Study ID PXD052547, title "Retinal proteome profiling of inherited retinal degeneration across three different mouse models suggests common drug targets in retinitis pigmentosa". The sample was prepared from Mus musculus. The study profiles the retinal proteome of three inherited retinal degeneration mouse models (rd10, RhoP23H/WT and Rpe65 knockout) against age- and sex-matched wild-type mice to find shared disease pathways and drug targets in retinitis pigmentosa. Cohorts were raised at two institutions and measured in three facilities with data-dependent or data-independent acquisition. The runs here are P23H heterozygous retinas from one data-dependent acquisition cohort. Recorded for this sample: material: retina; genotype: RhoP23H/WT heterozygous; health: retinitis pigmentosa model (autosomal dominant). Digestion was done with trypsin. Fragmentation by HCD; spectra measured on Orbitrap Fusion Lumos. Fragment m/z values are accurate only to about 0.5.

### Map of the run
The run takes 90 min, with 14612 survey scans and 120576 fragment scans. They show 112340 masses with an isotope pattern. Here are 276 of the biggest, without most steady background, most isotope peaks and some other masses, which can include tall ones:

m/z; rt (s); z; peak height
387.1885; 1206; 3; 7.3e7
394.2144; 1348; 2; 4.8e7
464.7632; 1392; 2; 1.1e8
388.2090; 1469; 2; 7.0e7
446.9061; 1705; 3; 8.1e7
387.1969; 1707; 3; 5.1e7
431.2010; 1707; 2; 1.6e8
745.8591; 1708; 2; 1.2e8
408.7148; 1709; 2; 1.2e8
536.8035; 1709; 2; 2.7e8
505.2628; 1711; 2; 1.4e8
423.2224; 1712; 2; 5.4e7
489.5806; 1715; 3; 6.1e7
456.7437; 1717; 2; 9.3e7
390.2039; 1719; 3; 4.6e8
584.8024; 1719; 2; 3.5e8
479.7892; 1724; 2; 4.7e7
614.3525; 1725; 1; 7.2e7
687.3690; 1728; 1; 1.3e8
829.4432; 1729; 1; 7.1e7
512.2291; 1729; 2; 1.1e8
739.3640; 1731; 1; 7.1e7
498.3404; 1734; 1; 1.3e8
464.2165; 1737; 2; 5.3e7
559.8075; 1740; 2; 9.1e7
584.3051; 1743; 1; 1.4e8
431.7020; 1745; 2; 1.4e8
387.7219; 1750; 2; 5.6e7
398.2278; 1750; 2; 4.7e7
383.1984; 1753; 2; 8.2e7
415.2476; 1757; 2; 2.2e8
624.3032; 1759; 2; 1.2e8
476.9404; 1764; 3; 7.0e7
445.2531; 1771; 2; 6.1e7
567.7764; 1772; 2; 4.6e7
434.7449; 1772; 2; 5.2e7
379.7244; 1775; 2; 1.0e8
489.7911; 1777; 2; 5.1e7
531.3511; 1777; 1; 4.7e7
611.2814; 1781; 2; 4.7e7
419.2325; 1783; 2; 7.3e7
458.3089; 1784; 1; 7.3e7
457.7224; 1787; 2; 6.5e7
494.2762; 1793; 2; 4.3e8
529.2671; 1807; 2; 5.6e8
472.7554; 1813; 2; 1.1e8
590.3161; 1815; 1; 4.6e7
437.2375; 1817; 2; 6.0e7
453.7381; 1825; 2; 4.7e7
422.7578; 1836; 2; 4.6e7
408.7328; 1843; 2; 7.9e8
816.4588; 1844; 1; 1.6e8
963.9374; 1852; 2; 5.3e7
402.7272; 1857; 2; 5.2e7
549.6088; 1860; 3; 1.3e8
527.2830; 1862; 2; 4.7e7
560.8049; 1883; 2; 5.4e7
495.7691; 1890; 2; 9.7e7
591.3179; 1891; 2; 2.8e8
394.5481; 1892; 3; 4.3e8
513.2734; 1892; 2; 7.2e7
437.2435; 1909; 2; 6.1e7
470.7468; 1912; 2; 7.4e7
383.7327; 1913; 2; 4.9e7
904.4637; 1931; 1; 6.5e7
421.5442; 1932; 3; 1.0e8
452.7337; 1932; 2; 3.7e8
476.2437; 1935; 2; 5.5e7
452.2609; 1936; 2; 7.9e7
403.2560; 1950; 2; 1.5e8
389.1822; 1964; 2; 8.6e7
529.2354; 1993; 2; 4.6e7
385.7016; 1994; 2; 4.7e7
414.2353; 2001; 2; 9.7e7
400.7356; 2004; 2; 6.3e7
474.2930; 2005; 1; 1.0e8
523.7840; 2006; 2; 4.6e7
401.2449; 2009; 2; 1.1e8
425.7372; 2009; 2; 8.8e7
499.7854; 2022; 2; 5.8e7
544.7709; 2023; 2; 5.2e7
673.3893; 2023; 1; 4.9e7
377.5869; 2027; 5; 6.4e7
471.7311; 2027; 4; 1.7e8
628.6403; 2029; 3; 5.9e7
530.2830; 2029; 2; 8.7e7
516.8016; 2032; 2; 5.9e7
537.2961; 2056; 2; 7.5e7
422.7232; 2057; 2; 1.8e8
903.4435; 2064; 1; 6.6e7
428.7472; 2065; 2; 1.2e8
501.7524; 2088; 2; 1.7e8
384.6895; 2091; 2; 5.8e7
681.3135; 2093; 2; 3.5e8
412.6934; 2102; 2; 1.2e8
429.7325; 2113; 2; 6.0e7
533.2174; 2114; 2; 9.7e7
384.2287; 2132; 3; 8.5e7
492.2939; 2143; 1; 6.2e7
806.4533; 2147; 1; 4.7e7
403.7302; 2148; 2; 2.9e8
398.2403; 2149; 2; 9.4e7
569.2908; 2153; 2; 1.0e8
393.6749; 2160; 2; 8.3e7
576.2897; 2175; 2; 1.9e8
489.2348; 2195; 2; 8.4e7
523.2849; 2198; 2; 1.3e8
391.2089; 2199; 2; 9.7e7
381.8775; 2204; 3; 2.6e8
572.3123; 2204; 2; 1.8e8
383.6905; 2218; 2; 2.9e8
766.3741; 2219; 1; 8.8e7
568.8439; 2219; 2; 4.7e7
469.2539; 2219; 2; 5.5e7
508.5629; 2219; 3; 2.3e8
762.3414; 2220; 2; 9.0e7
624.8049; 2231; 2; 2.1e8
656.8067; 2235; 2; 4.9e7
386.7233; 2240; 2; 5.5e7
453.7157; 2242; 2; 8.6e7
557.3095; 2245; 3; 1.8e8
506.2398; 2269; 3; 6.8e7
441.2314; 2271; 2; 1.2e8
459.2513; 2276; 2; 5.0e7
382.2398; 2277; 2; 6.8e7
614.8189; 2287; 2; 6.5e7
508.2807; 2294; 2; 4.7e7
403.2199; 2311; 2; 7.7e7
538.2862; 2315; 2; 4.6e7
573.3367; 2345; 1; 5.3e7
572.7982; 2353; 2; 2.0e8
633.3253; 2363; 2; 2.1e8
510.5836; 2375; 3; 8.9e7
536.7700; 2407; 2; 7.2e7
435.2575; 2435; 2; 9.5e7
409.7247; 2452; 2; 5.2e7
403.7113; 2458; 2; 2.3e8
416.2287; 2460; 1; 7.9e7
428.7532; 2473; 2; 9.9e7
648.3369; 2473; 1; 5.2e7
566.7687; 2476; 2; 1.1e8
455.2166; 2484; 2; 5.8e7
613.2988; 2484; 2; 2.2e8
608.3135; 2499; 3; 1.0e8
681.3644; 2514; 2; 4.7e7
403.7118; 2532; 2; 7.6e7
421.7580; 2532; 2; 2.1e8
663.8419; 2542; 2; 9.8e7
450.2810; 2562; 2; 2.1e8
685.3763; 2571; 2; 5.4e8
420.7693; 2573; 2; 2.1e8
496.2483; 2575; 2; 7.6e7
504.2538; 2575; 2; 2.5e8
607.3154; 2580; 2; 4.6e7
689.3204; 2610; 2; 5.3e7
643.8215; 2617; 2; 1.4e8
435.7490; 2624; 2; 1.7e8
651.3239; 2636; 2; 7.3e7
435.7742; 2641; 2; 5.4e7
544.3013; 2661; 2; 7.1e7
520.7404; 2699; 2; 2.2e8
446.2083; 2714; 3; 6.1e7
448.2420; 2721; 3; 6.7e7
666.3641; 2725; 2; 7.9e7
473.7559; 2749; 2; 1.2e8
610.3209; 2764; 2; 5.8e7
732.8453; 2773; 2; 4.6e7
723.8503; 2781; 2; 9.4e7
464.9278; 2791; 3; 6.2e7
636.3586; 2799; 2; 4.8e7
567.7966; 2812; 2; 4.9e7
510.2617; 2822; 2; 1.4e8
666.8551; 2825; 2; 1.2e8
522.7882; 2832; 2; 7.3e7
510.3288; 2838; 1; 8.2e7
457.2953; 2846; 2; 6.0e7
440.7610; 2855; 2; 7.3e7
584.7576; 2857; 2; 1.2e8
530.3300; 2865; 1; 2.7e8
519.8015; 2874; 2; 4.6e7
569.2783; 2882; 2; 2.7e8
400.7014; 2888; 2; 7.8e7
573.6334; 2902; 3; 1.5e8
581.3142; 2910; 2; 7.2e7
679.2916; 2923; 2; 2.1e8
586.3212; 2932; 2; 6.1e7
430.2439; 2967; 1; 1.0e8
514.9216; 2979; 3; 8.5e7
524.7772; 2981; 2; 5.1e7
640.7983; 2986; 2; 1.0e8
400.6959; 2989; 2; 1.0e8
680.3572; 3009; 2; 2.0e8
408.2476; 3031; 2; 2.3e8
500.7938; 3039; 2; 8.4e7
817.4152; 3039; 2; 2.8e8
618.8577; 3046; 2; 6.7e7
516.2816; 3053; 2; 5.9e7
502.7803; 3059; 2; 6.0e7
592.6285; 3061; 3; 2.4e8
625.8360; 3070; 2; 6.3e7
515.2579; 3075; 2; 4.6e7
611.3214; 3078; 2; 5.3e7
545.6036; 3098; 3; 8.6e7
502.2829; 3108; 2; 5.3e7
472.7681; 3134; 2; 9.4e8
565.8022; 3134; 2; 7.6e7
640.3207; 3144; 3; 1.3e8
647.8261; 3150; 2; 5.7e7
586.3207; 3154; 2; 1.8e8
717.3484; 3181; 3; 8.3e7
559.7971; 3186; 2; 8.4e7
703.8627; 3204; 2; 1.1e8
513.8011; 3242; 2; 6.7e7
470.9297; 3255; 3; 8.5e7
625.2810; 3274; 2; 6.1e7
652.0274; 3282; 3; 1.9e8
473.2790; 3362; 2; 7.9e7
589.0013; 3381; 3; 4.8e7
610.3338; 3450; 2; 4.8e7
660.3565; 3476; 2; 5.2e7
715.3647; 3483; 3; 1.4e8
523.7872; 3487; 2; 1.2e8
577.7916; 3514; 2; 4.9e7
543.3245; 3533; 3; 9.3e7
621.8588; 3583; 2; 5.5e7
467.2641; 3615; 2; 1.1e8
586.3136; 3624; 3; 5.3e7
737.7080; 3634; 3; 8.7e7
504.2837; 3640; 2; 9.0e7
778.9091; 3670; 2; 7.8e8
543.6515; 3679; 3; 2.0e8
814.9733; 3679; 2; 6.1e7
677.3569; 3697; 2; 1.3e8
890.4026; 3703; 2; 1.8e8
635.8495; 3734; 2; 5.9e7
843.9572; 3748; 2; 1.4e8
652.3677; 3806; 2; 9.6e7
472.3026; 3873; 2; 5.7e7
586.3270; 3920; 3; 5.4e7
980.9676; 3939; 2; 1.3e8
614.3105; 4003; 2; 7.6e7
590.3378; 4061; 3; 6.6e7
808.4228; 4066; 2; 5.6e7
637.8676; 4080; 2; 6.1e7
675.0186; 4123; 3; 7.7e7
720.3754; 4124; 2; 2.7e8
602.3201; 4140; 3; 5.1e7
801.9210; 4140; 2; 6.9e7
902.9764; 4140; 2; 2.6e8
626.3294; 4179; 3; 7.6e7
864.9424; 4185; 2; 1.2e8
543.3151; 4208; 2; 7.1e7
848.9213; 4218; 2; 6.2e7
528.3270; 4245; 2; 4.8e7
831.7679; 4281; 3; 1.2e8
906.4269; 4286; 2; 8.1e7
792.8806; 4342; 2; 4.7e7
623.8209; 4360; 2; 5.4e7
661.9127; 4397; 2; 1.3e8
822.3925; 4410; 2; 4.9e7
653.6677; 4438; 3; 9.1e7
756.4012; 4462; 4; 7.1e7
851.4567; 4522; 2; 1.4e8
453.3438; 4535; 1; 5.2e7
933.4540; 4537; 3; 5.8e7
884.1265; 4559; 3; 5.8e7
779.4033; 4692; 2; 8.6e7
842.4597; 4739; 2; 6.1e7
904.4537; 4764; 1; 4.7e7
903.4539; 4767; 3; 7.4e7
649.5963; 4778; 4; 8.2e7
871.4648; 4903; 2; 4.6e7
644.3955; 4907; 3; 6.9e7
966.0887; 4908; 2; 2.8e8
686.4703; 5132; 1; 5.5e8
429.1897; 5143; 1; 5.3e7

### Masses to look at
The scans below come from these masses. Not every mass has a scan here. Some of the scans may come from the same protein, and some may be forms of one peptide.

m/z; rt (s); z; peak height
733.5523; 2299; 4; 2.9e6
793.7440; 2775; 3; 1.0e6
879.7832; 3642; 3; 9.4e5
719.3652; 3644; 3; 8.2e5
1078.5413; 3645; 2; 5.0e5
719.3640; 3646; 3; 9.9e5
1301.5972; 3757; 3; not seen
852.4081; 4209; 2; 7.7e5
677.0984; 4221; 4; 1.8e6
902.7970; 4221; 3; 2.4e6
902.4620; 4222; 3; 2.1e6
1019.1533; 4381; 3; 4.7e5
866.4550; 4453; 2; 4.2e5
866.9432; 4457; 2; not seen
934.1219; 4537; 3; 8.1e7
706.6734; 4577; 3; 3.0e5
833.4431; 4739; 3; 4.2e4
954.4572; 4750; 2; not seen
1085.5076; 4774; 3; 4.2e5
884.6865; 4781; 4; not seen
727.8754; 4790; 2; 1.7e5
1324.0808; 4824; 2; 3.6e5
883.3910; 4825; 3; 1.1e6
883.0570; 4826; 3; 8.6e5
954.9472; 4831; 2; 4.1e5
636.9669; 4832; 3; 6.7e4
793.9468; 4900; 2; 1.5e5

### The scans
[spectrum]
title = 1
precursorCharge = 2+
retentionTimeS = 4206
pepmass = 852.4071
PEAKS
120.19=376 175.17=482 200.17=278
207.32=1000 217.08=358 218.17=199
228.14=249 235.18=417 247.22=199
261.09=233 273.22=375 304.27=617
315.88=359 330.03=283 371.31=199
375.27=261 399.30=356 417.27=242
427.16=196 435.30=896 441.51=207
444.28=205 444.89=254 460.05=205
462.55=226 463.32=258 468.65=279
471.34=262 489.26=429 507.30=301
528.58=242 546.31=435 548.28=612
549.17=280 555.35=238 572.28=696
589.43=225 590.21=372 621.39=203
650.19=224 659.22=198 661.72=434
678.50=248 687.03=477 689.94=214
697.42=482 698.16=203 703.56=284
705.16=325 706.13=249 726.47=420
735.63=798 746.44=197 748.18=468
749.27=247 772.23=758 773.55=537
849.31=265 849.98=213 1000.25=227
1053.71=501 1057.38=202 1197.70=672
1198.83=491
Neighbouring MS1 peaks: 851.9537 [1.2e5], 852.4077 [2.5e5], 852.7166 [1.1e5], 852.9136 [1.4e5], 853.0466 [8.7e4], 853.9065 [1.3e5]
Sequence: SFGGGTGSGFTSLLMER
Match confidence: 0.99
From: Tubulin alpha-1A chain (Tuba1a, P68369) (or a close relative)
Peak assignments: 120.19 = imm F, 175.17 = y1, 207.32 = a2, 235.18 = b2, 304.27 = y2, 417.27 = y3-H2O, 435.30 = y3, 489.26 = b6-H2O, 507.30 = b6, 546.31 = b7-H2O, 548.28 = y4, 549.17 = y4 isotope, 650.19 = y12++, 678.50 = y13++, 735.63 = y15++, 1053.71 = y9, 1197.70 = y11, 1198.83 = y11 isotope

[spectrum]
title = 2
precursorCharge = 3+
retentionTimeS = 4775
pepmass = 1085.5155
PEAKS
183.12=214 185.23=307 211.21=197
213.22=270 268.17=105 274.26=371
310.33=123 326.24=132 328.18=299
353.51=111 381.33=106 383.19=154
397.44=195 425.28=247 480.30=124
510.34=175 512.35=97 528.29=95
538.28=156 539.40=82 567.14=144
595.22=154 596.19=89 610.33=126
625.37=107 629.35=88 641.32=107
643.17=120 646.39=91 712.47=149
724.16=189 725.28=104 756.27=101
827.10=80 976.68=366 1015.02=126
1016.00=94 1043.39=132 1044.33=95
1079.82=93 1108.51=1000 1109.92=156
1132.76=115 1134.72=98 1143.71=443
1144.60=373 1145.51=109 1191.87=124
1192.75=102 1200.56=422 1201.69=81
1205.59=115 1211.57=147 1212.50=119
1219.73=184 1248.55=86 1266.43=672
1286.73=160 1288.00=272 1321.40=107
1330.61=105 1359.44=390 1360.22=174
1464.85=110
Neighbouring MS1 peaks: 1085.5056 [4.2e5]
Sequence: LVDPLGEMLAPSWEEHATC(+57.02)LASAEEQ(+0.98)DVR
Match confidence: 0.25
Alternative assignments: LVDPLGEMLAPSWEEHATC(+57.02)LASAEEQDVR with an M+1 precursor (confidence 0.10); something else (confidence 0.65)
A deamidated peptide is hard to tell from a heavier isotope of the unmodified one.
From: Phosphoacetylglucosamine mutase (Pgm3, Q9CYR6), if the peptide is right
Peak assignments (top candidate): 185.23 = a2, 213.22 = b2, 274.26 = y2, 328.18 = b3, 425.28 = b4, 510.34 = a5, 538.28 = b5, 595.22 = b6, 629.35 = y5-H2O, 976.68 = y26+++, 1015.02 = y27+++, 1079.82 = precursor-H2O+++, 1108.51 = y19++, 1143.71 = y20++, 1200.56 = y21++, 1205.59 = b12-H2O, 1266.43 = y22++, 1330.61 = y23++, 1359.44 = y24++

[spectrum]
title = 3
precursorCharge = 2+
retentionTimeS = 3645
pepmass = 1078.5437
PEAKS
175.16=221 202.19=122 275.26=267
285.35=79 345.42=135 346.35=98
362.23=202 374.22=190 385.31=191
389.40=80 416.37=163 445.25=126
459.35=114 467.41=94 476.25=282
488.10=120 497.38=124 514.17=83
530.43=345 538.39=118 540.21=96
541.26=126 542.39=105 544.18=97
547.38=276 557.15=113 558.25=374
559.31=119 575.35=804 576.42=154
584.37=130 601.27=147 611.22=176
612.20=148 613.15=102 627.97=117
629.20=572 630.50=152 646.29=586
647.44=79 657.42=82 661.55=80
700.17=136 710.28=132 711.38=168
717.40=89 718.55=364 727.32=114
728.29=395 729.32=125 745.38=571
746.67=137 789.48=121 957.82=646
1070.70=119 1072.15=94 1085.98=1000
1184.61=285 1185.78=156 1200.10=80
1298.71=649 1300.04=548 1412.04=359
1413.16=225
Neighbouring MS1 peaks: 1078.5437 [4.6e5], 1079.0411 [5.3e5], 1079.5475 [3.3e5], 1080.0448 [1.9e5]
Sequence: SNC(+57.02)NVAVINVGAPAAGMNAAVR
Match confidence: 0.99
From: ATP-dependent 6-phosphofructokinase, platelet type (Pfkp, Q9WUA3)
Peak assignments: 175.16 = y1, 202.19 = b2, 345.42 = y3, 362.23 = b3, 416.37 = y4, 459.35 = b4-NH3, 476.25 = b4, 530.43 = y5, 547.38 = a5, 557.15 = b5-H2O, 558.25 = b5-NH3, 559.31 = b5-NH3 isotope, 575.35 = b5, 576.42 = b5 isotope, 629.20 = b6-NH3, 646.29 = b6, 647.44 = b6 isotope, 661.55 = y6, 717.40 = a7, 718.55 = y7, 727.32 = b7-H2O, 728.29 = b7-NH3, 729.32 = b7-NH3 isotope, 745.38 = b7, 789.48 = y8, 957.82 = y10, 1085.98 = y12, 1184.61 = y13, 1185.78 = y13 isotope, 1298.71 = y14, 1412.04 = y15, 1413.16 = y15 isotope

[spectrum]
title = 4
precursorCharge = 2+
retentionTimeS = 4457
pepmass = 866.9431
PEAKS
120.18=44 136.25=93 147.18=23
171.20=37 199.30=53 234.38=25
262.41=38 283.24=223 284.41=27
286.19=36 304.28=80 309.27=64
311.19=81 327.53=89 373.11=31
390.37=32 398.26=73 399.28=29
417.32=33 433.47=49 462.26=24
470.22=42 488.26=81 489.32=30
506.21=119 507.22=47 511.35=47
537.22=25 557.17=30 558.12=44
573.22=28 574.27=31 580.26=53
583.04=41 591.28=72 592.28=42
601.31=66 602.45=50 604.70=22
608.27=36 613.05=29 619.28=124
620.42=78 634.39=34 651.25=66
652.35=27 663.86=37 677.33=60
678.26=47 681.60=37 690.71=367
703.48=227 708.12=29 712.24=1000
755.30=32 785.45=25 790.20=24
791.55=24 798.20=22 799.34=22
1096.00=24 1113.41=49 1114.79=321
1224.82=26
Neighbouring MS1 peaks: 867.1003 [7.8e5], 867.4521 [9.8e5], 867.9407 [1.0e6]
Sequence: SDTSDIPLLLSQ(+0.98)VESK
Match confidence: 0.95
From: Protein FAM98B (Fam98b, Q80VD1)
Peak assignments: 147.18 = y1, 286.19 = b3-H2O, 304.28 = b3, 373.11 = b4-H2O, 462.26 = y4, 488.26 = b5-H2O, 489.32 = b5-H2O isotope, 506.21 = b5, 507.22 = b5 isotope, 573.22 = y5-H2O, 574.27 = y5-NH3, 601.31 = b6-H2O, 619.28 = b6, 791.55 = y7, 1114.79 = y10

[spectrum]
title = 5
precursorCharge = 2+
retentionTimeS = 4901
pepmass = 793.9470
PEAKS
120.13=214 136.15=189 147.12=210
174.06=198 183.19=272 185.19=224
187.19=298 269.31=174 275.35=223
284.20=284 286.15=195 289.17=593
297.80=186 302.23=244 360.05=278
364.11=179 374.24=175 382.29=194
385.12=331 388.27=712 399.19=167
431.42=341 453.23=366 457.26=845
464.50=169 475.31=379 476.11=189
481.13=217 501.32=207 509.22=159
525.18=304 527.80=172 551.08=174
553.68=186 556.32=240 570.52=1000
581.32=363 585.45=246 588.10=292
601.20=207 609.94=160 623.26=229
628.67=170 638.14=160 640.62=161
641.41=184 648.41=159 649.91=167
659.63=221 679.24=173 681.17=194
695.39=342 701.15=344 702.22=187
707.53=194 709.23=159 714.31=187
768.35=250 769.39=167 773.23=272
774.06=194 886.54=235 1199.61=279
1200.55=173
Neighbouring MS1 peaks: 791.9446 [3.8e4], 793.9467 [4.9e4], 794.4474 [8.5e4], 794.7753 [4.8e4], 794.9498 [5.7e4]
Sequence: (+42.01)-MDVSLLLNVEGVKK
Match confidence: 0.99
From: Aryl-hydrocarbon-interacting protein-like 1 (Aipl1, Q924K1)
Peak assignments: 147.12 = y1, 174.06 = b1, 275.35 = y2, 289.17 = b2, 360.05 = a3, 374.24 = y3, 388.27 = b3, 431.42 = y4, 457.26 = b4-H2O, 475.31 = b4, 588.10 = b5, 649.91 = y12++, 659.63 = y6, 701.15 = b6, 702.22 = b6 isotope, 707.53 = y13++, 773.23 = y7, 886.54 = y8, 1199.61 = y11, 1200.55 = y11 isotope

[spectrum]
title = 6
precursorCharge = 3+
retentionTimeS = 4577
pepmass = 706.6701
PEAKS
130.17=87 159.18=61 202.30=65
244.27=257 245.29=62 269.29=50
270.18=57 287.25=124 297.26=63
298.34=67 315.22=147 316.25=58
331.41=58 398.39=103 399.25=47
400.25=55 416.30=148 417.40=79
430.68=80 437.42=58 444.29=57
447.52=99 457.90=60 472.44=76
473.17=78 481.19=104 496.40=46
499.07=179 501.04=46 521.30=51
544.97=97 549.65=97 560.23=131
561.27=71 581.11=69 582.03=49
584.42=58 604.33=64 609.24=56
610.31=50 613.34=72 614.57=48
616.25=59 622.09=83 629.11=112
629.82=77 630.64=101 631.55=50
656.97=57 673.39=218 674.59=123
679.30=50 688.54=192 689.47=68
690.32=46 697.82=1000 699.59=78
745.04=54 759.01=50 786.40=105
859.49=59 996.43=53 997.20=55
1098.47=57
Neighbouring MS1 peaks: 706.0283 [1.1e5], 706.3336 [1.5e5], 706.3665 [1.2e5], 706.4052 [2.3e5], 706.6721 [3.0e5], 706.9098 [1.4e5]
Sequence: NSEIC(+57.02)QEVQAVC(+57.02)DALGVPK with an M+1 precursor
Match confidence: 0.40
Alternative assignments: NSEIC(+57.02)Q(+0.98)EVQAVC(+57.02)DALGVPK (confidence 0.25); NSEIC(+57.02)QEVQ(+0.98)AVC(+57.02)DALGVPK (confidence 0.20); something else (confidence 0.15)
From: Protein FAM98B (Fam98b, Q80VD1)
Peak assignments (top candidate): 130.17 = y1-NH3, 244.27 = y2, 400.25 = y4, 416.30 = a4, 444.29 = b4, 544.97 = b9++, 584.42 = y6, 604.33 = b5, 629.11 = y12++, 629.82 = b11++, 699.59 = y7

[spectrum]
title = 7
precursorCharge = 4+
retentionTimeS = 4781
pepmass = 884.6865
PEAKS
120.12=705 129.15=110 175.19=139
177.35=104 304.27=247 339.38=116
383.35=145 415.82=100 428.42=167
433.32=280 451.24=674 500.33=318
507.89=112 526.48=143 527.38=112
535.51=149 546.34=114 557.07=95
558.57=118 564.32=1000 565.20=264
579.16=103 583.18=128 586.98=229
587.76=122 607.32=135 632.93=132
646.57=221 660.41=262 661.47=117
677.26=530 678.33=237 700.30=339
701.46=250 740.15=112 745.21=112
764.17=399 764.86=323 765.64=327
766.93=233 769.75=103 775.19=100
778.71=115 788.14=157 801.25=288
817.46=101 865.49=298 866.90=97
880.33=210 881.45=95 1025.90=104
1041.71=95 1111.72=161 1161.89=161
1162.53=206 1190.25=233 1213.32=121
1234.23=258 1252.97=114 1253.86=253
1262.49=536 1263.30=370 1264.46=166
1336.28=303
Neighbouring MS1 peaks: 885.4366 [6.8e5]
Sequence: KLADQC(+57.02)TGLQGFLVFHSFGGGTGSGFTSLLM(+15.99)ER with an M+1 precursor
Match confidence: 0.55
Alternative assignments: KLADQ(+0.98)C(+57.02)TGLQGFLVFHSFGGGTGSGFTSLLM(+15.99)ER (confidence 0.15); KLADQC(+57.02)TGLQ(+0.98)GFLVFHSFGGGTGSGFTSLLM(+15.99)ER (confidence 0.15); something else (confidence 0.15)
From: Tubulin alpha-1A chain (Tuba1a, P68369) (or a close relative)
Peak assignments (top candidate): 120.12 = imm F, 175.19 = y1, 304.27 = y2, 339.38 = y5++, 428.42 = b4, 433.32 = y7++ or y3-H2O, 451.24 = y3, 535.51 = y9++, 546.34 = y4-H2O, 558.57 = b10++, 564.32 = y4, 565.20 = y4 isotope, 586.98 = b11++, 607.32 = y11++, 660.41 = b12++ or y5-NH3, 677.26 = y5, 678.33 = y5 isotope, 764.17 = y6, 817.46 = b7, 865.49 = y7, 880.33 = precursor-H2O++++, 1025.90 = b18++, 1161.89 = b22++, 1190.25 = b23++, 1262.49 = b25++

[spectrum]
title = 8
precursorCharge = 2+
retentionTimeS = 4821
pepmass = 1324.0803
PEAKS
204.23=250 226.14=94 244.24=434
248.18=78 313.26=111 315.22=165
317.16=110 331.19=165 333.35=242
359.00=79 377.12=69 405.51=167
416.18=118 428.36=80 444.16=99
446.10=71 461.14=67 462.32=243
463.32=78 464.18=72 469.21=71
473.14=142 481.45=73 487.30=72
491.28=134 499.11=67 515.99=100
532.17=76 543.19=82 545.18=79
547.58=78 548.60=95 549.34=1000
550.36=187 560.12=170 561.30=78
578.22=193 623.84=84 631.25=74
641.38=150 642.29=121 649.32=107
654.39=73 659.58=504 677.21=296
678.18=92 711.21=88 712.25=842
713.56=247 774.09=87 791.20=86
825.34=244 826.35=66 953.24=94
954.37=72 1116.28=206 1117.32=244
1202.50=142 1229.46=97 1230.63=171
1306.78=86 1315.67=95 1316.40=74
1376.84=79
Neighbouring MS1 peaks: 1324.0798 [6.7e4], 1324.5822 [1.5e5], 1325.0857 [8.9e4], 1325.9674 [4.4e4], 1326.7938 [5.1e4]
Sequence: NESC(+57.02)SVNYTTDFIYQLYSEEGK
Match confidence: 0.99
From: ATP-dependent 6-phosphofructokinase, platelet type (Pfkp, Q9WUA3)
Peak assignments: 204.23 = y2, 226.14 = b2-H2O, 244.24 = b2, 313.26 = b3-H2O, 315.22 = y3-H2O, 331.19 = b3, 333.35 = y3, 462.32 = y4, 473.14 = b4-H2O, 491.28 = b4, 532.17 = y5-NH3, 549.34 = y5, 560.12 = b5-H2O, 578.22 = b5, 649.32 = a6, 677.21 = b6, 678.18 = b6 isotope, 712.25 = y6, 791.20 = b7, 825.34 = y7, 826.35 = y7 isotope, 1229.46 = y10, 1376.84 = y11

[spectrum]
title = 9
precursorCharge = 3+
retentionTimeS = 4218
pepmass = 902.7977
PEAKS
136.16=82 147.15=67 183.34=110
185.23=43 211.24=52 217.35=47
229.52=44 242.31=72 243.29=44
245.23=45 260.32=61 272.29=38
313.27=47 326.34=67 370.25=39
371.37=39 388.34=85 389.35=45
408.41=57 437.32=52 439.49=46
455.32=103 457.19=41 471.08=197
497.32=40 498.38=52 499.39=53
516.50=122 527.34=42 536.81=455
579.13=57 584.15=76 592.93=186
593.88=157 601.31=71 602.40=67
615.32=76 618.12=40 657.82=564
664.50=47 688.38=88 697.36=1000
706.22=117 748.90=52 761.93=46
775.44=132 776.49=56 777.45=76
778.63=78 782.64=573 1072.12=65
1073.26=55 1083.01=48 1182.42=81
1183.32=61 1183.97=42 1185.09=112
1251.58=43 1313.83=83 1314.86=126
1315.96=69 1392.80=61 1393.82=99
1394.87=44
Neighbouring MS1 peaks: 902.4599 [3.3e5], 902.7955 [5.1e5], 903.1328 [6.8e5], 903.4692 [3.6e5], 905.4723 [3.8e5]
Sequence: KHGLEVIYMIEPIDEYC(+57.02)VQQLK with an M+1 precursor
Match confidence: 0.85
Alternative assignments: something else (confidence 0.15)
From: Heat shock protein HSP 90-alpha (Hsp90aa1, P07901)
Peak assignments: 136.16 = imm Y, 147.15 = y1, 242.31 = y2-H2O, 260.32 = y2, 370.25 = y3-H2O, 388.34 = y3, 471.08 = b8++ or b12+++, 498.38 = y4-H2O, 499.39 = y4-NH3, 516.50 = y4, 592.93 = b10++, 615.32 = y5, 657.82 = b11++, 664.50 = b6, 706.22 = b12++, 775.44 = y6, 776.49 = y6 isotope, 777.45 = b7, 1182.42 = y9, 1183.32 = y9 isotope, 1313.83 = b11, 1393.82 = b12-NH3, 1394.87 = b12-NH3 isotope

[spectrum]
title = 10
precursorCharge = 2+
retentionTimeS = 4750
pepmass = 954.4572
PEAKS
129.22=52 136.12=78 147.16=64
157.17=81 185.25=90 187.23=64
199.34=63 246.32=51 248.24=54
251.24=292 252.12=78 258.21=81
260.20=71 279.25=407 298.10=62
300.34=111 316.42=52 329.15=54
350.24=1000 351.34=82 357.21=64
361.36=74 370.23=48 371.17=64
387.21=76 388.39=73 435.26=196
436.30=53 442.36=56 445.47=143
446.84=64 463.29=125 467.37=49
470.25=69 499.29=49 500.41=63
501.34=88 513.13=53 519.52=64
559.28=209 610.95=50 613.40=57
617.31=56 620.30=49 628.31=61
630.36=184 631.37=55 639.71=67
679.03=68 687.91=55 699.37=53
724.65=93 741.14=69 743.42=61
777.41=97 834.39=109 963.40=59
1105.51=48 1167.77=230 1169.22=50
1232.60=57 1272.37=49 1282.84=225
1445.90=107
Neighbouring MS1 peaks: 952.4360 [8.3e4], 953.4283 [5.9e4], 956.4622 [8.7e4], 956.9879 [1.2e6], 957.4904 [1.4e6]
Sequence: MFAIYDGFEGFANGQIK
Match confidence: 0.99
From: ATP-dependent 6-phosphofructokinase, platelet type (Pfkp, Q9WUA3)
Peak assignments: 129.22 = y1-H2O, 136.12 = imm Y, 147.16 = y1, 251.24 = a2, 260.20 = y2, 279.25 = b2, 350.24 = b3, 351.34 = b3 isotope, 435.26 = a4, 445.47 = y4, 463.29 = b4, 559.28 = y5, 613.40 = y6-NH3, 630.36 = y6, 631.37 = y6 isotope, 777.41 = y7, 834.39 = y8, 1167.77 = y11, 1282.84 = y12, 1445.90 = y13

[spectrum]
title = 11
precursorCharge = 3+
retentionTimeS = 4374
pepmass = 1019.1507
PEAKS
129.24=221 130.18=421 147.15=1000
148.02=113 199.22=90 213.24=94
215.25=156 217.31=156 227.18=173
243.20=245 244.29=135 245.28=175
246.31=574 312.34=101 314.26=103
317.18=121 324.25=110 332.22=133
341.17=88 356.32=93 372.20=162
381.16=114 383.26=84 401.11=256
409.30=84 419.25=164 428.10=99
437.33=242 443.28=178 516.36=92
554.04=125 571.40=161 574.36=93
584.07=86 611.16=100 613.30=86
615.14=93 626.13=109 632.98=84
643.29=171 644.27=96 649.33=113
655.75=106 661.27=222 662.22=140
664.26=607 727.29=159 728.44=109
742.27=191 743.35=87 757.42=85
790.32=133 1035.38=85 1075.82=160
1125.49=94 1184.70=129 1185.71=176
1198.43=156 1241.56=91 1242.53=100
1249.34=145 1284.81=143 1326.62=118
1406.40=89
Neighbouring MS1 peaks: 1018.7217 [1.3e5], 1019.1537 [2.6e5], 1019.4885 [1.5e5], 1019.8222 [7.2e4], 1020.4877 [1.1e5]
Sequence: IEPFSSPPELPDVMKPQDSGGSANEQ(+0.98)AVQ
Match confidence: 0.30
Alternative assignments: IEPFSSPPELPDVMKPQDSGGSANEQAVQ with an M+1 precursor (confidence 0.25); IEPFSSPPELPDVMKPQDSGGSAN(+0.98)EQAVQ (confidence 0.20); IEPFSSPPELPDVMKPQ(+0.98)DSGGSANEQAVQ (confidence 0.10); something else (confidence 0.15)
From: Elongin-B (Elob, P62869)
Peak assignments (top candidate): 130.18 = y1-NH3, 147.15 = y1, 215.25 = a2, 243.20 = b2, 246.31 = y2, 312.34 = a3, 317.18 = y3, 574.36 = b5, 643.29 = b6-H2O, 661.27 = b6, 1198.43 = y23++, 1241.56 = y24++ or b24++

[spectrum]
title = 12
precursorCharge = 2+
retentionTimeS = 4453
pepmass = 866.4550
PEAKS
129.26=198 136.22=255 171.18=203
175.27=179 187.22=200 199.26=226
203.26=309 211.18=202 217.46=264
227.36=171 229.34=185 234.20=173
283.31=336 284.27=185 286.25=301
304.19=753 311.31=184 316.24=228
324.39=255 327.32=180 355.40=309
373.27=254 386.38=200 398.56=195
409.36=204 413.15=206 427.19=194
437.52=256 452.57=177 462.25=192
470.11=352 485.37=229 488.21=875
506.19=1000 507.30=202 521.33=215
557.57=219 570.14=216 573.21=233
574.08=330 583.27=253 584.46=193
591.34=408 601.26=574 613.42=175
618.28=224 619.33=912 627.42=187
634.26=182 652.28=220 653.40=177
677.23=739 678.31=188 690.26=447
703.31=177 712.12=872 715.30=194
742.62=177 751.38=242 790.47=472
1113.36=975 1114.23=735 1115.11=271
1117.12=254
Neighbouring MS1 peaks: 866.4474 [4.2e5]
Relative to scan 4, the neutral mass is about 0.98 Da lighter. Shared peaks include that scan's b3, b5, b6 and y4.
Sequence: SDTSDIPLLLSQVESK
Match confidence: 0.99
From: Protein FAM98B (Fam98b, Q80VD1)
Peak assignments: 203.26 = b2, 234.20 = y2, 304.19 = b3, 452.57 = y8++, 462.25 = y4, 488.21 = b5-H2O, 506.19 = b5, 507.30 = b5 isotope, 557.57 = y10++, 591.34 = a6, 601.26 = b6-H2O, 619.33 = b6, 677.23 = y6, 678.31 = y6 isotope, 790.47 = y7

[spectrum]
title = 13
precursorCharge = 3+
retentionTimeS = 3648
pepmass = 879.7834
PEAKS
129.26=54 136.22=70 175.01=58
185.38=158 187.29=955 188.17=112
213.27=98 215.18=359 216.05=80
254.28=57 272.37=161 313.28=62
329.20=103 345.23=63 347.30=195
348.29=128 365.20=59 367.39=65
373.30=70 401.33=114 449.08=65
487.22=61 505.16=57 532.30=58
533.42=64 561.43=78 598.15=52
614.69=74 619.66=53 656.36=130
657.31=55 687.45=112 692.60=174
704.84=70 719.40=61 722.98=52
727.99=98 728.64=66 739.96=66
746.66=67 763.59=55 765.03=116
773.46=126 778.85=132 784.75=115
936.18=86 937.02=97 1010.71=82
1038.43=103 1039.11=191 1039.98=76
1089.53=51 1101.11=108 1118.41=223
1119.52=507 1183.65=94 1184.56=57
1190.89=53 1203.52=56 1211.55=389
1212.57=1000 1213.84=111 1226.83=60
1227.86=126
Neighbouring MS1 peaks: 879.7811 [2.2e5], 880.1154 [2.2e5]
Sequence: TLGEC(+57.02)GFTSQTARPQAPATVGLAFR with an M+1 precursor
Match confidence: 0.35
Alternative assignments: TLGEC(+57.02)GFTSQ(+0.98)TARPQAPATVGLAFR (confidence 0.30); TLGEC(+57.02)GFTSQTARPQ(+0.98)APATVGLAFR (confidence 0.25)
From: Elongin-B (Elob, P62869)
Peak assignments (top candidate): 187.29 = a2, 215.18 = b2, 272.37 = b3, 401.33 = b4, 561.43 = b5, 614.69 = y12++, 692.60 = y13++, 727.99 = y14++, 763.59 = y7, 778.85 = y15++, 1038.43 = y20++, 1211.55 = y23++, 1227.86 = y12

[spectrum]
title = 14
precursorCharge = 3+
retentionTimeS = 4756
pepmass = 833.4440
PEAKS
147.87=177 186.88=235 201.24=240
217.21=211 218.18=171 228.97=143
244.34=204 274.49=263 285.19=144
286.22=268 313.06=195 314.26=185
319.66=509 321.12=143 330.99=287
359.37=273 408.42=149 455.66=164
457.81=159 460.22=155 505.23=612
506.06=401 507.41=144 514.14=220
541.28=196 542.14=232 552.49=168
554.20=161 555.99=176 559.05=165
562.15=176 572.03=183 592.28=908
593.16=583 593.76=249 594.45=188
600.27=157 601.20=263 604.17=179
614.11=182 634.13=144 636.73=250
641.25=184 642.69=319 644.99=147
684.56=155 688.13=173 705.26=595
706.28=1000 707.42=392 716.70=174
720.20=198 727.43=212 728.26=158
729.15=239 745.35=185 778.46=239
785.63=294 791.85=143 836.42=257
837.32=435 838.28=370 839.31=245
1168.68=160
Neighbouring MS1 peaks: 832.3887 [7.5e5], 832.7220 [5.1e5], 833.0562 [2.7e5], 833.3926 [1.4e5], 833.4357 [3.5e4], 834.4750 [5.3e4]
Sequence: no confident match

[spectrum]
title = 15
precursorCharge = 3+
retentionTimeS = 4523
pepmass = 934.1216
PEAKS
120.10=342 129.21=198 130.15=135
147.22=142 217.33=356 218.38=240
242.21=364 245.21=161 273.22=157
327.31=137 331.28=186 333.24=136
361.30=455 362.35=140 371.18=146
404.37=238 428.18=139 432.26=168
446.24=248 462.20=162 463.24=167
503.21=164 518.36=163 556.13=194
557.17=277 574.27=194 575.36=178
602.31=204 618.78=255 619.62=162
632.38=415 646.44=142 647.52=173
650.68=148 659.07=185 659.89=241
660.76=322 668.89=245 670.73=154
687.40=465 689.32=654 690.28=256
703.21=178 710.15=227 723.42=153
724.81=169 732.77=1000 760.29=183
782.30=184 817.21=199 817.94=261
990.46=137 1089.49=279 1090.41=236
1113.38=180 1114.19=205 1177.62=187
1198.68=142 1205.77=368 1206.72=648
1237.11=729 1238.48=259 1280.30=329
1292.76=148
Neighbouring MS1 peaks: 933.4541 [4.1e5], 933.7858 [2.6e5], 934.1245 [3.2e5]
Sequence: TLSQDEC(+57.02)RGTLYKYRPEEAGIDAK
Match confidence: 0.90
From: Plekha5 protein (Plekha5, Q8CIA7)
Peak assignments: 147.22 = y1, 333.24 = y3, 428.18 = y4-H2O, 446.24 = y4, 503.21 = y5, 518.36 = b13+++, 574.27 = y6, 689.32 = y12++, 703.21 = y7, 817.21 = b7-NH3, 990.46 = b8, 1114.19 = b18++

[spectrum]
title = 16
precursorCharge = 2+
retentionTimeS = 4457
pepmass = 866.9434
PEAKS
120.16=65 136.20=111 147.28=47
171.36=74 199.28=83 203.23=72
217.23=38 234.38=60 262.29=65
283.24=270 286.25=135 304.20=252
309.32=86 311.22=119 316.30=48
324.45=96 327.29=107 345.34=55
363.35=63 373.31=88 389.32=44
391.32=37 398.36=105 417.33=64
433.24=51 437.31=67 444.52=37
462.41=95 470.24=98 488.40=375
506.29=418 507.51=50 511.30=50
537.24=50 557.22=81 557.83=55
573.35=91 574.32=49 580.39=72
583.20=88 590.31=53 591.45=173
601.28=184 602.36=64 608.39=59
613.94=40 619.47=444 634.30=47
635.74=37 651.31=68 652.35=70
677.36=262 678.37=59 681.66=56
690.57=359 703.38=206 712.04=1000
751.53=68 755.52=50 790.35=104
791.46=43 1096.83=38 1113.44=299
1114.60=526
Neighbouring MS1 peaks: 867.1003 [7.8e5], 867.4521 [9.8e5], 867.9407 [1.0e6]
Same precursor as scan 4 and at about the same time. Shared peaks include that scan's b3, b5, b6, y1, y4 and y10.
Sequence: SDTSDIPLLLSQ(+0.98)VESK
Match confidence: 0.55
Alternative assignments: SDTSDIPLLLSQVESK with an M+1 precursor (confidence 0.25); something else (confidence 0.20)
A deamidated peptide is hard to tell from a heavier isotope of the unmodified one.
From: Protein FAM98B (Fam98b, Q80VD1), if the peptide is right
Peak assignments (top candidate): 147.28 = y1, 203.23 = b2, 217.23 = y2-NH3, 234.38 = y2, 286.25 = b3-H2O, 304.20 = b3, 345.34 = y3-H2O, 373.31 = b4-H2O, 391.32 = b4, 462.41 = y4, 488.40 = b5-H2O, 506.29 = b5, 573.35 = y5-H2O, 591.45 = y5, 601.28 = b6-H2O, 619.47 = b6, 1096.83 = y10-H2O, 1114.60 = y10

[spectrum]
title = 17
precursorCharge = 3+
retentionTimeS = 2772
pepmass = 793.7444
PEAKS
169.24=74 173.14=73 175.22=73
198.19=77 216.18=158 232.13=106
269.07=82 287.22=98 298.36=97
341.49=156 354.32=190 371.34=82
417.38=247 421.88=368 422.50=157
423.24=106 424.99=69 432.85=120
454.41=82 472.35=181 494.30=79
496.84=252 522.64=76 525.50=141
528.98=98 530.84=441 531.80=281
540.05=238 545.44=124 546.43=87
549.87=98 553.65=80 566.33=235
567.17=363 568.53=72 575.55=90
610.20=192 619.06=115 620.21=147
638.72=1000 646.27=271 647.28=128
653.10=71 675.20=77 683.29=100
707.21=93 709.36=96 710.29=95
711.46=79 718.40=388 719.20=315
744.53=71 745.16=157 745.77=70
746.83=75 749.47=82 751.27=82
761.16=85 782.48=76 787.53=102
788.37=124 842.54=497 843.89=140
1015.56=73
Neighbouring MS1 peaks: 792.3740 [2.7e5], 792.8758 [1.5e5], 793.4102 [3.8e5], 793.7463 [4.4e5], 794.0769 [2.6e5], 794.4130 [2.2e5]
Sequence: LPSPTAAPQQSASQATPVTQGQGR with an M+1 precursor
Match confidence: 0.85
Alternative assignments: something else (confidence 0.15)
From: Synapsin-1 (Syn1, O88935)
Peak assignments: 175.22 = y1, 198.19 = b4++, 232.13 = y2, 298.36 = b3, 417.38 = y4, 421.88 = y8++, 472.35 = y9++, 545.44 = y5, 566.33 = b12-H2O++, 567.17 = b6, 575.55 = b12++, 619.06 = b13++, 646.27 = y6, 647.28 = y6 isotope, 683.29 = b14++, 709.36 = b15-H2O++, 718.40 = b15++, 787.53 = precursor-H2O+++, 842.54 = y8

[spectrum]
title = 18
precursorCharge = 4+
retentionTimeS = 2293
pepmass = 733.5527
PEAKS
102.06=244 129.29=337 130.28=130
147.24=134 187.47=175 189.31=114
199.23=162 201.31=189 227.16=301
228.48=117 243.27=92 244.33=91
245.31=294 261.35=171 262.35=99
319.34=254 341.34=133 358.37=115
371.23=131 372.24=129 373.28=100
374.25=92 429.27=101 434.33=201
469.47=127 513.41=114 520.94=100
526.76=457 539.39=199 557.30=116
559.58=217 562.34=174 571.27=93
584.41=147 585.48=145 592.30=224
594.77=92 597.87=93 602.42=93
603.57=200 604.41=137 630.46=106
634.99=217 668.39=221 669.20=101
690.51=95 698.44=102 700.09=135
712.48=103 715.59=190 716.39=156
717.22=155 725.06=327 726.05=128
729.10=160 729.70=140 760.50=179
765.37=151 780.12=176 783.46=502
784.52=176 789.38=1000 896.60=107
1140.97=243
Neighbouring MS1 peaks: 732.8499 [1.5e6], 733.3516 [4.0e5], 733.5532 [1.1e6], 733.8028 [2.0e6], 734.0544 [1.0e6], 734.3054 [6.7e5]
Sequence: ES(+79.97)DDKPEIEDVGSDEEEEEKKDGDK
Match confidence: 0.60
Alternative assignments: ESDDKPEIEDVGS(+79.97)DEEEEEKKDGDK (confidence 0.25); something else (confidence 0.15)
The site of the modification is ambiguous.
From: Heat shock protein HSP 90-alpha (Hsp90aa1, P07901)
Peak assignments (top candidate): 102.06 = a1, 129.29 = y1-H2O, 147.24 = y1, 199.23 = b2-H3PO4, 319.34 = y3, 429.27 = b4-H3PO4, 434.33 = y4, 513.41 = b9-H3PO4++ or y13+++, 539.39 = y9++, 557.30 = b5-H3PO4, 562.34 = y5, 668.39 = y11++, 690.51 = y6, 783.46 = b7-H3PO4, 784.52 = b7-H3PO4 isotope

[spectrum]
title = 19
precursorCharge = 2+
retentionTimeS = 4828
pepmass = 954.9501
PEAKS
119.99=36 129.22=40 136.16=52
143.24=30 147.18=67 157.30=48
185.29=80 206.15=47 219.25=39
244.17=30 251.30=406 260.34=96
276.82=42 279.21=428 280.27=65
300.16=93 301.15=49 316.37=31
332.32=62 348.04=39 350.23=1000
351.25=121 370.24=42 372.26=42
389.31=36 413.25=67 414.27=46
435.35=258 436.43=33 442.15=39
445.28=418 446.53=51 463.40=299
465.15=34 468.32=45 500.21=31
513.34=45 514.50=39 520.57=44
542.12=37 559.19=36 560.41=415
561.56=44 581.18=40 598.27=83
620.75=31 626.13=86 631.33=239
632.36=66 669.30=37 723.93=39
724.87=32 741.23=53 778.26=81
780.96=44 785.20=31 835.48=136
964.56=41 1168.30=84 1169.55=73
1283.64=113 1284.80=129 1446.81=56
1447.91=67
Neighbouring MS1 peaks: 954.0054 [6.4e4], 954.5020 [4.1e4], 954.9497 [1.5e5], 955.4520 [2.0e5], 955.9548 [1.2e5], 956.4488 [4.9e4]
Relative to scan 10, the neutral mass is about 0.99 Da heavier. Shared peaks include that scan's b2, b3, b4, y1, y2 and y4.
Sequence: MFAIYDGFEGFAN(+0.98)GQIK
Match confidence: 0.95
Alternative assignments: MFAIYDGFEGFANGQ(+0.98)IK (confidence 0.05)
The site of the modification is ambiguous.
From: ATP-dependent 6-phosphofructokinase, platelet type (Pfkp, Q9WUA3)
Peak assignments (top candidate): 119.99 = imm F, 129.22 = y1-H2O, 136.16 = imm Y, 147.18 = y1, 251.30 = a2, 260.34 = y2, 279.21 = b2, 332.32 = b3-H2O, 350.23 = b3, 351.25 = b3 isotope, 370.24 = y3-H2O, 435.35 = a4, 445.28 = y4, 463.40 = b4, 560.41 = y5, 561.56 = y5 isotope, 598.27 = a5, 626.13 = b5, 631.33 = y6, 632.36 = y6 isotope, 723.93 = y13++, 741.23 = b6, 778.26 = y7, 835.48 = y8, 964.56 = y9, 1283.64 = y12

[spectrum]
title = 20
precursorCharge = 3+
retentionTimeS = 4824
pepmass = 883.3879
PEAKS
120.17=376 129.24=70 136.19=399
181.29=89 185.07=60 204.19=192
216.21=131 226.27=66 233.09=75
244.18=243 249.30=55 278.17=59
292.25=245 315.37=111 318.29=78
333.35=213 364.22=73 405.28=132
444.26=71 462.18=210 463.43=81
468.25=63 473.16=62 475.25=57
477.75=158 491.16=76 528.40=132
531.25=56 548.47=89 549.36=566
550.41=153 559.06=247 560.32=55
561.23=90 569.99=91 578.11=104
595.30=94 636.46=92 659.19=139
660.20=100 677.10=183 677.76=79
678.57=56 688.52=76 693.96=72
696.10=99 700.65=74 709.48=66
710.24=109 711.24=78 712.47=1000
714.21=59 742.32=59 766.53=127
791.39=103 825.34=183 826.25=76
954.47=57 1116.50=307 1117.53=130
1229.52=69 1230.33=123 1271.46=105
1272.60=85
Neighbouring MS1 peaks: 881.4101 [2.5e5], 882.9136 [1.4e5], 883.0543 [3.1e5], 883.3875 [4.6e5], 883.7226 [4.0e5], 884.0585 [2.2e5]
Sequence: NESC(+57.02)SVNYTTDFIYQLYSEEGK with an M+1 precursor
Match confidence: 0.70
Alternative assignments: NESC(+57.02)SVNYTTDFIYQ(+0.98)LYSEEGK (confidence 0.15)
A deamidated peptide is hard to tell from a heavier isotope of the unmodified one.
From: ATP-dependent 6-phosphofructokinase, platelet type (Pfkp, Q9WUA3)
Peak assignments (top candidate): 120.17 = imm F, 129.24 = y1-H2O, 136.19 = imm Y, 204.19 = y2, 216.21 = a2, 244.18 = b2, 333.35 = y3, 444.26 = y4-H2O, 462.18 = y4, 473.16 = b4-H2O, 491.16 = b4, 528.40 = b9++, 531.25 = y5-H2O, 549.36 = y5, 550.41 = y5 isotope, 559.06 = y9++, 560.32 = b5-H2O, 561.23 = b5-NH3, 578.11 = b5, 636.46 = b11++, 659.19 = b6-H2O, 677.10 = b6, 710.24 = b12++, 712.47 = y6, 766.53 = b13++, 791.39 = b7, 825.34 = y7, 826.25 = y7 isotope, 954.47 = b8, 1116.50 = y9, 1117.53 = y9 isotope, 1229.52 = y10, 1271.46 = b11, 1272.60 = b11 isotope

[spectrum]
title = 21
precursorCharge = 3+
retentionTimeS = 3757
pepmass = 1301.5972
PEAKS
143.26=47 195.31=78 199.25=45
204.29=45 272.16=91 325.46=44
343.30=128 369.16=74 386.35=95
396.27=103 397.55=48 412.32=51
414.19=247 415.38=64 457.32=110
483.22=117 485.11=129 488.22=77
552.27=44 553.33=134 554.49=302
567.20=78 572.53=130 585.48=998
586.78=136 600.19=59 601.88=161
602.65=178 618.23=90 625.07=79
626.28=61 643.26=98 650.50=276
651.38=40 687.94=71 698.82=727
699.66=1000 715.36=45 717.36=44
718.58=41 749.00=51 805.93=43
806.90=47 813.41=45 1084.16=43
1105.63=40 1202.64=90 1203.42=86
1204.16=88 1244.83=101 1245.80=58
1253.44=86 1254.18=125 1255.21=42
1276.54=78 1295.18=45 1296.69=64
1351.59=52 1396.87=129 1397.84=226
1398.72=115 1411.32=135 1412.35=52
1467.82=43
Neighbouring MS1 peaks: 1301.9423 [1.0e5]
Sequence: AAEAAASAYYNPGNPHNVYMPTSQ(+0.98)PPPPPYYPPEDK
Match confidence: 0.35
Alternative assignments: AAEAAASAYYNPGNPHN(+0.98)VYMPTSQPPPPPYYPPEDK (confidence 0.30); AAEAAASAYYN(+0.98)PGNPHNVYMPTSQPPPPPYYPPEDK (confidence 0.10); something else (confidence 0.25)
The site of the modification is ambiguous.
From: WW domain-binding protein 2 (Wbp2, P97765), if the peptide is right
Peak assignments (top candidate): 143.26 = b2, 272.16 = b3, 343.30 = b4, 386.35 = a5, 396.27 = b5-H2O, 414.19 = b5, 415.38 = b5 isotope, 457.32 = a6, 485.11 = b6 or b10++, 488.22 = y4, 553.33 = y9++, 554.49 = b7-H2O, 572.53 = b7, 585.48 = y5, 601.88 = y10++, 643.26 = b8, 650.50 = y11++, 698.82 = y12++, 806.90 = y14++, 1105.63 = y9, 1202.64 = y10, 1254.18 = b24++, 1276.54 = y22++, 1351.59 = b14, 1396.87 = y12, 1467.82 = y26++

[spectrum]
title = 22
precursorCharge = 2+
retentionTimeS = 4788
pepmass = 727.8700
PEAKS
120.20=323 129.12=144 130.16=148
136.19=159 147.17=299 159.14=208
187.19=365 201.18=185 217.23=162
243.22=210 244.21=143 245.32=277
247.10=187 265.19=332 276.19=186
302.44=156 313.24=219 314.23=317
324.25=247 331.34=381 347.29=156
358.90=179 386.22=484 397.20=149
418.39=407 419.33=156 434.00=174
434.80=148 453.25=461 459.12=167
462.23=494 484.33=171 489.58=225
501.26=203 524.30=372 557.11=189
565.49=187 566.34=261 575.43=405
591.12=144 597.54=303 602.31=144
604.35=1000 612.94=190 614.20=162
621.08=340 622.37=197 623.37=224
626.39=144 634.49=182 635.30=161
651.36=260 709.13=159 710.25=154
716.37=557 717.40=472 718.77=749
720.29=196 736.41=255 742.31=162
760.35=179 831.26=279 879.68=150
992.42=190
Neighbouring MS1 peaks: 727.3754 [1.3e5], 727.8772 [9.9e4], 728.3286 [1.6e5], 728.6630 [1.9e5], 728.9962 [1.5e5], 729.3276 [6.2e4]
Sequence: DASGMLYNLASAIK with an M+1 precursor
Match confidence: 0.90
From: Serine/threonine-protein kinase DCLK1 (Dclk1, Q9JLM8)
Peak assignments: 129.12 = y1-H2O, 130.16 = y1-NH3, 136.19 = imm Y, 147.17 = y1, 159.14 = a2, 187.19 = b2, 243.22 = y2-NH3, 313.24 = b4-H2O or y3-H2O, 331.34 = y3 or b4, 358.90 = y7++, 418.39 = y4, 419.33 = y4 isotope, 462.23 = b5, 489.58 = y5, 575.43 = b6, 591.12 = y11++, 602.31 = y6, 634.49 = y12++, 716.37 = y7, 718.77 = precursor-H2O++, 879.68 = y8

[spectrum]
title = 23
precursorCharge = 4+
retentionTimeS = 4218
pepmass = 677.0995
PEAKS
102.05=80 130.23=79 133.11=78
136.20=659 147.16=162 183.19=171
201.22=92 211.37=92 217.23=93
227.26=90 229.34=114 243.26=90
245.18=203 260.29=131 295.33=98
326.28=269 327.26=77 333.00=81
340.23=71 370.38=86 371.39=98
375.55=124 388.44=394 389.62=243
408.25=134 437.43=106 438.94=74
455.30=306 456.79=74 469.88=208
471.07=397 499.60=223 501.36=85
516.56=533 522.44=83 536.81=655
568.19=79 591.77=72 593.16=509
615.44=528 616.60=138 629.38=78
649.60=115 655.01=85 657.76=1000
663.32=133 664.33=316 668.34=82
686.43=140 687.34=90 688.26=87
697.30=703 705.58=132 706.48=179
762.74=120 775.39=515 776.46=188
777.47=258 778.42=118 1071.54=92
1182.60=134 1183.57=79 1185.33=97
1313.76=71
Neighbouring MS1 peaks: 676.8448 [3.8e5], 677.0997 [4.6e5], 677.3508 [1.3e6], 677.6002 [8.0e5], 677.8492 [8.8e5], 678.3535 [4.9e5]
Sequence: KHGLEVIYMIEPIDEYC(+57.02)VQQLK
Match confidence: 0.99
From: Heat shock protein HSP 90-alpha (Hsp90aa1, P07901)
Peak assignments: 130.23 = y1-NH3, 136.20 = imm Y, 147.16 = y1, 243.26 = y2-NH3, 260.29 = y2, 295.33 = a3, 333.00 = b6++, 370.38 = y3-H2O, 388.44 = y3, 408.25 = a4, 438.94 = b11+++, 469.88 = y7++, 471.07 = b8++ or b12+++, 516.56 = y4, 591.77 = y9++, 593.16 = b10++, 615.44 = y5, 616.60 = y5 isotope, 657.76 = b11++, 664.33 = b6, 697.30 = y11++, 762.74 = b13++, 775.39 = y6, 776.46 = y6 isotope, 777.47 = b7, 778.42 = b7 isotope, 1071.54 = b9, 1182.60 = y9, 1183.57 = y9 isotope, 1313.76 = b11

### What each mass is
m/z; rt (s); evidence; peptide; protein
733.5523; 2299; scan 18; ES(+79.97)DDKPEIEDVGSDEEEEEKKDGDK (site uncertain); Hsp90aa1
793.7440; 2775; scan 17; LPSPTAAPQQSASQATPVTQGQGR with an M+1 precursor; Syn1
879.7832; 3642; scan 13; TLGEC(+57.02)GFTSQTARPQAPATVGLAFR with an M+1 precursor (modification uncertain); Elob
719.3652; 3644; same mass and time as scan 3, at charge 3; SNC(+57.02)NVAVINVGAPAAGMNAAVR; Pfkp
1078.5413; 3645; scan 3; SNC(+57.02)NVAVINVGAPAAGMNAAVR; Pfkp
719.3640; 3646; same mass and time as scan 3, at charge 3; SNC(+57.02)NVAVINVGAPAAGMNAAVR; Pfkp
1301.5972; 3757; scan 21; AAEAAASAYYNPGNPHNVYMPTSQ(+0.98)PPPPPYYPPEDK (only a guess); Wbp2, if the peptide is right
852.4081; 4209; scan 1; SFGGGTGSGFTSLLMER; Tuba1a (or a close relative)
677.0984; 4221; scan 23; KHGLEVIYMIEPIDEYC(+57.02)VQQLK; Hsp90aa1
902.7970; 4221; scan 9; KHGLEVIYMIEPIDEYC(+57.02)VQQLK with an M+1 precursor; Hsp90aa1
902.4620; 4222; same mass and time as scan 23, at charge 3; KHGLEVIYMIEPIDEYC(+57.02)VQQLK; Hsp90aa1
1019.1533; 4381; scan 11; IEPFSSPPELPDVMKPQDSGGSANEQ(+0.98)AVQ (modification uncertain); Elob
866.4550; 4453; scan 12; SDTSDIPLLLSQVESK; Fam98b
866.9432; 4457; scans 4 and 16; SDTSDIPLLLSQ(+0.98)VESK; Fam98b
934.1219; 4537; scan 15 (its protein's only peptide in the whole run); TLSQDEC(+57.02)RGTLYKYRPEEAGIDAK; Plekha5 (rests on one peptide)
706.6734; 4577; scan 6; NSEIC(+57.02)QEVQAVC(+57.02)DALGVPK with an M+1 precursor (modification uncertain); Fam98b
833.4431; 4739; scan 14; unknown; -
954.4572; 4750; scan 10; MFAIYDGFEGFANGQIK; Pfkp
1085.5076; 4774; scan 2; LVDPLGEMLAPSWEEHATC(+57.02)LASAEEQ(+0.98)DVR (only a guess); Pgm3, if the peptide is right
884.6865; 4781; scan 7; KLADQC(+57.02)TGLQGFLVFHSFGGGTGSGFTSLLM(+15.99)ER with an M+1 precursor (modification uncertain); Tuba1a (or a close relative)
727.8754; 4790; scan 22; DASGMLYNLASAIK with an M+1 precursor; Dclk1
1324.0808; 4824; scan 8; NESC(+57.02)SVNYTTDFIYQLYSEEGK; Pfkp
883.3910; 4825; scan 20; NESC(+57.02)SVNYTTDFIYQLYSEEGK with an M+1 precursor (uncertain); Pfkp
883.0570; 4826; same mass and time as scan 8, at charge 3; NESC(+57.02)SVNYTTDFIYQLYSEEGK; Pfkp
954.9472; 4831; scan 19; MFAIYDGFEGFAN(+0.98)GQIK (site uncertain); Pfkp
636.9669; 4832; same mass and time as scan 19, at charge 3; MFAIYDGFEGFAN(+0.98)GQIK (site uncertain); Pfkp
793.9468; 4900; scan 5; (+42.01)-MDVSLLLNVEGVKK; Aipl1

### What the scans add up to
- Scans 1 and 7: 2 peptides of Tubulin alpha-1A chain (Tuba1a, P68369). These scans cover residues 124-156 of its 451 residues. Each could also come from a close relative.
- Scans 3, 8, 10, 19 and 20: 3 peptides of ATP-dependent 6-phosphofructokinase, platelet type (Pfkp, Q9WUA3). These scans cover residues 408-429, 442-458 and 637-658 of its 784 residues.
- Scans 4, 6 and 12: 2 peptides of Protein FAM98B (Fam98b, Q80VD1). These scans cover residues 143-177 of its 429 residues. Scan 16 may belong here too.
- Scans 9, 18 and 23: 2 peptides of Heat shock protein HSP 90-alpha (Hsp90aa1, P07901). These scans cover residues 251-275 and 514-535 of its 733 residues.
- Scans 11 and 13: 2 peptides of Elongin-B (Elob, P62869). These scans cover residues 56-80 and 90-118 of its 118 residues.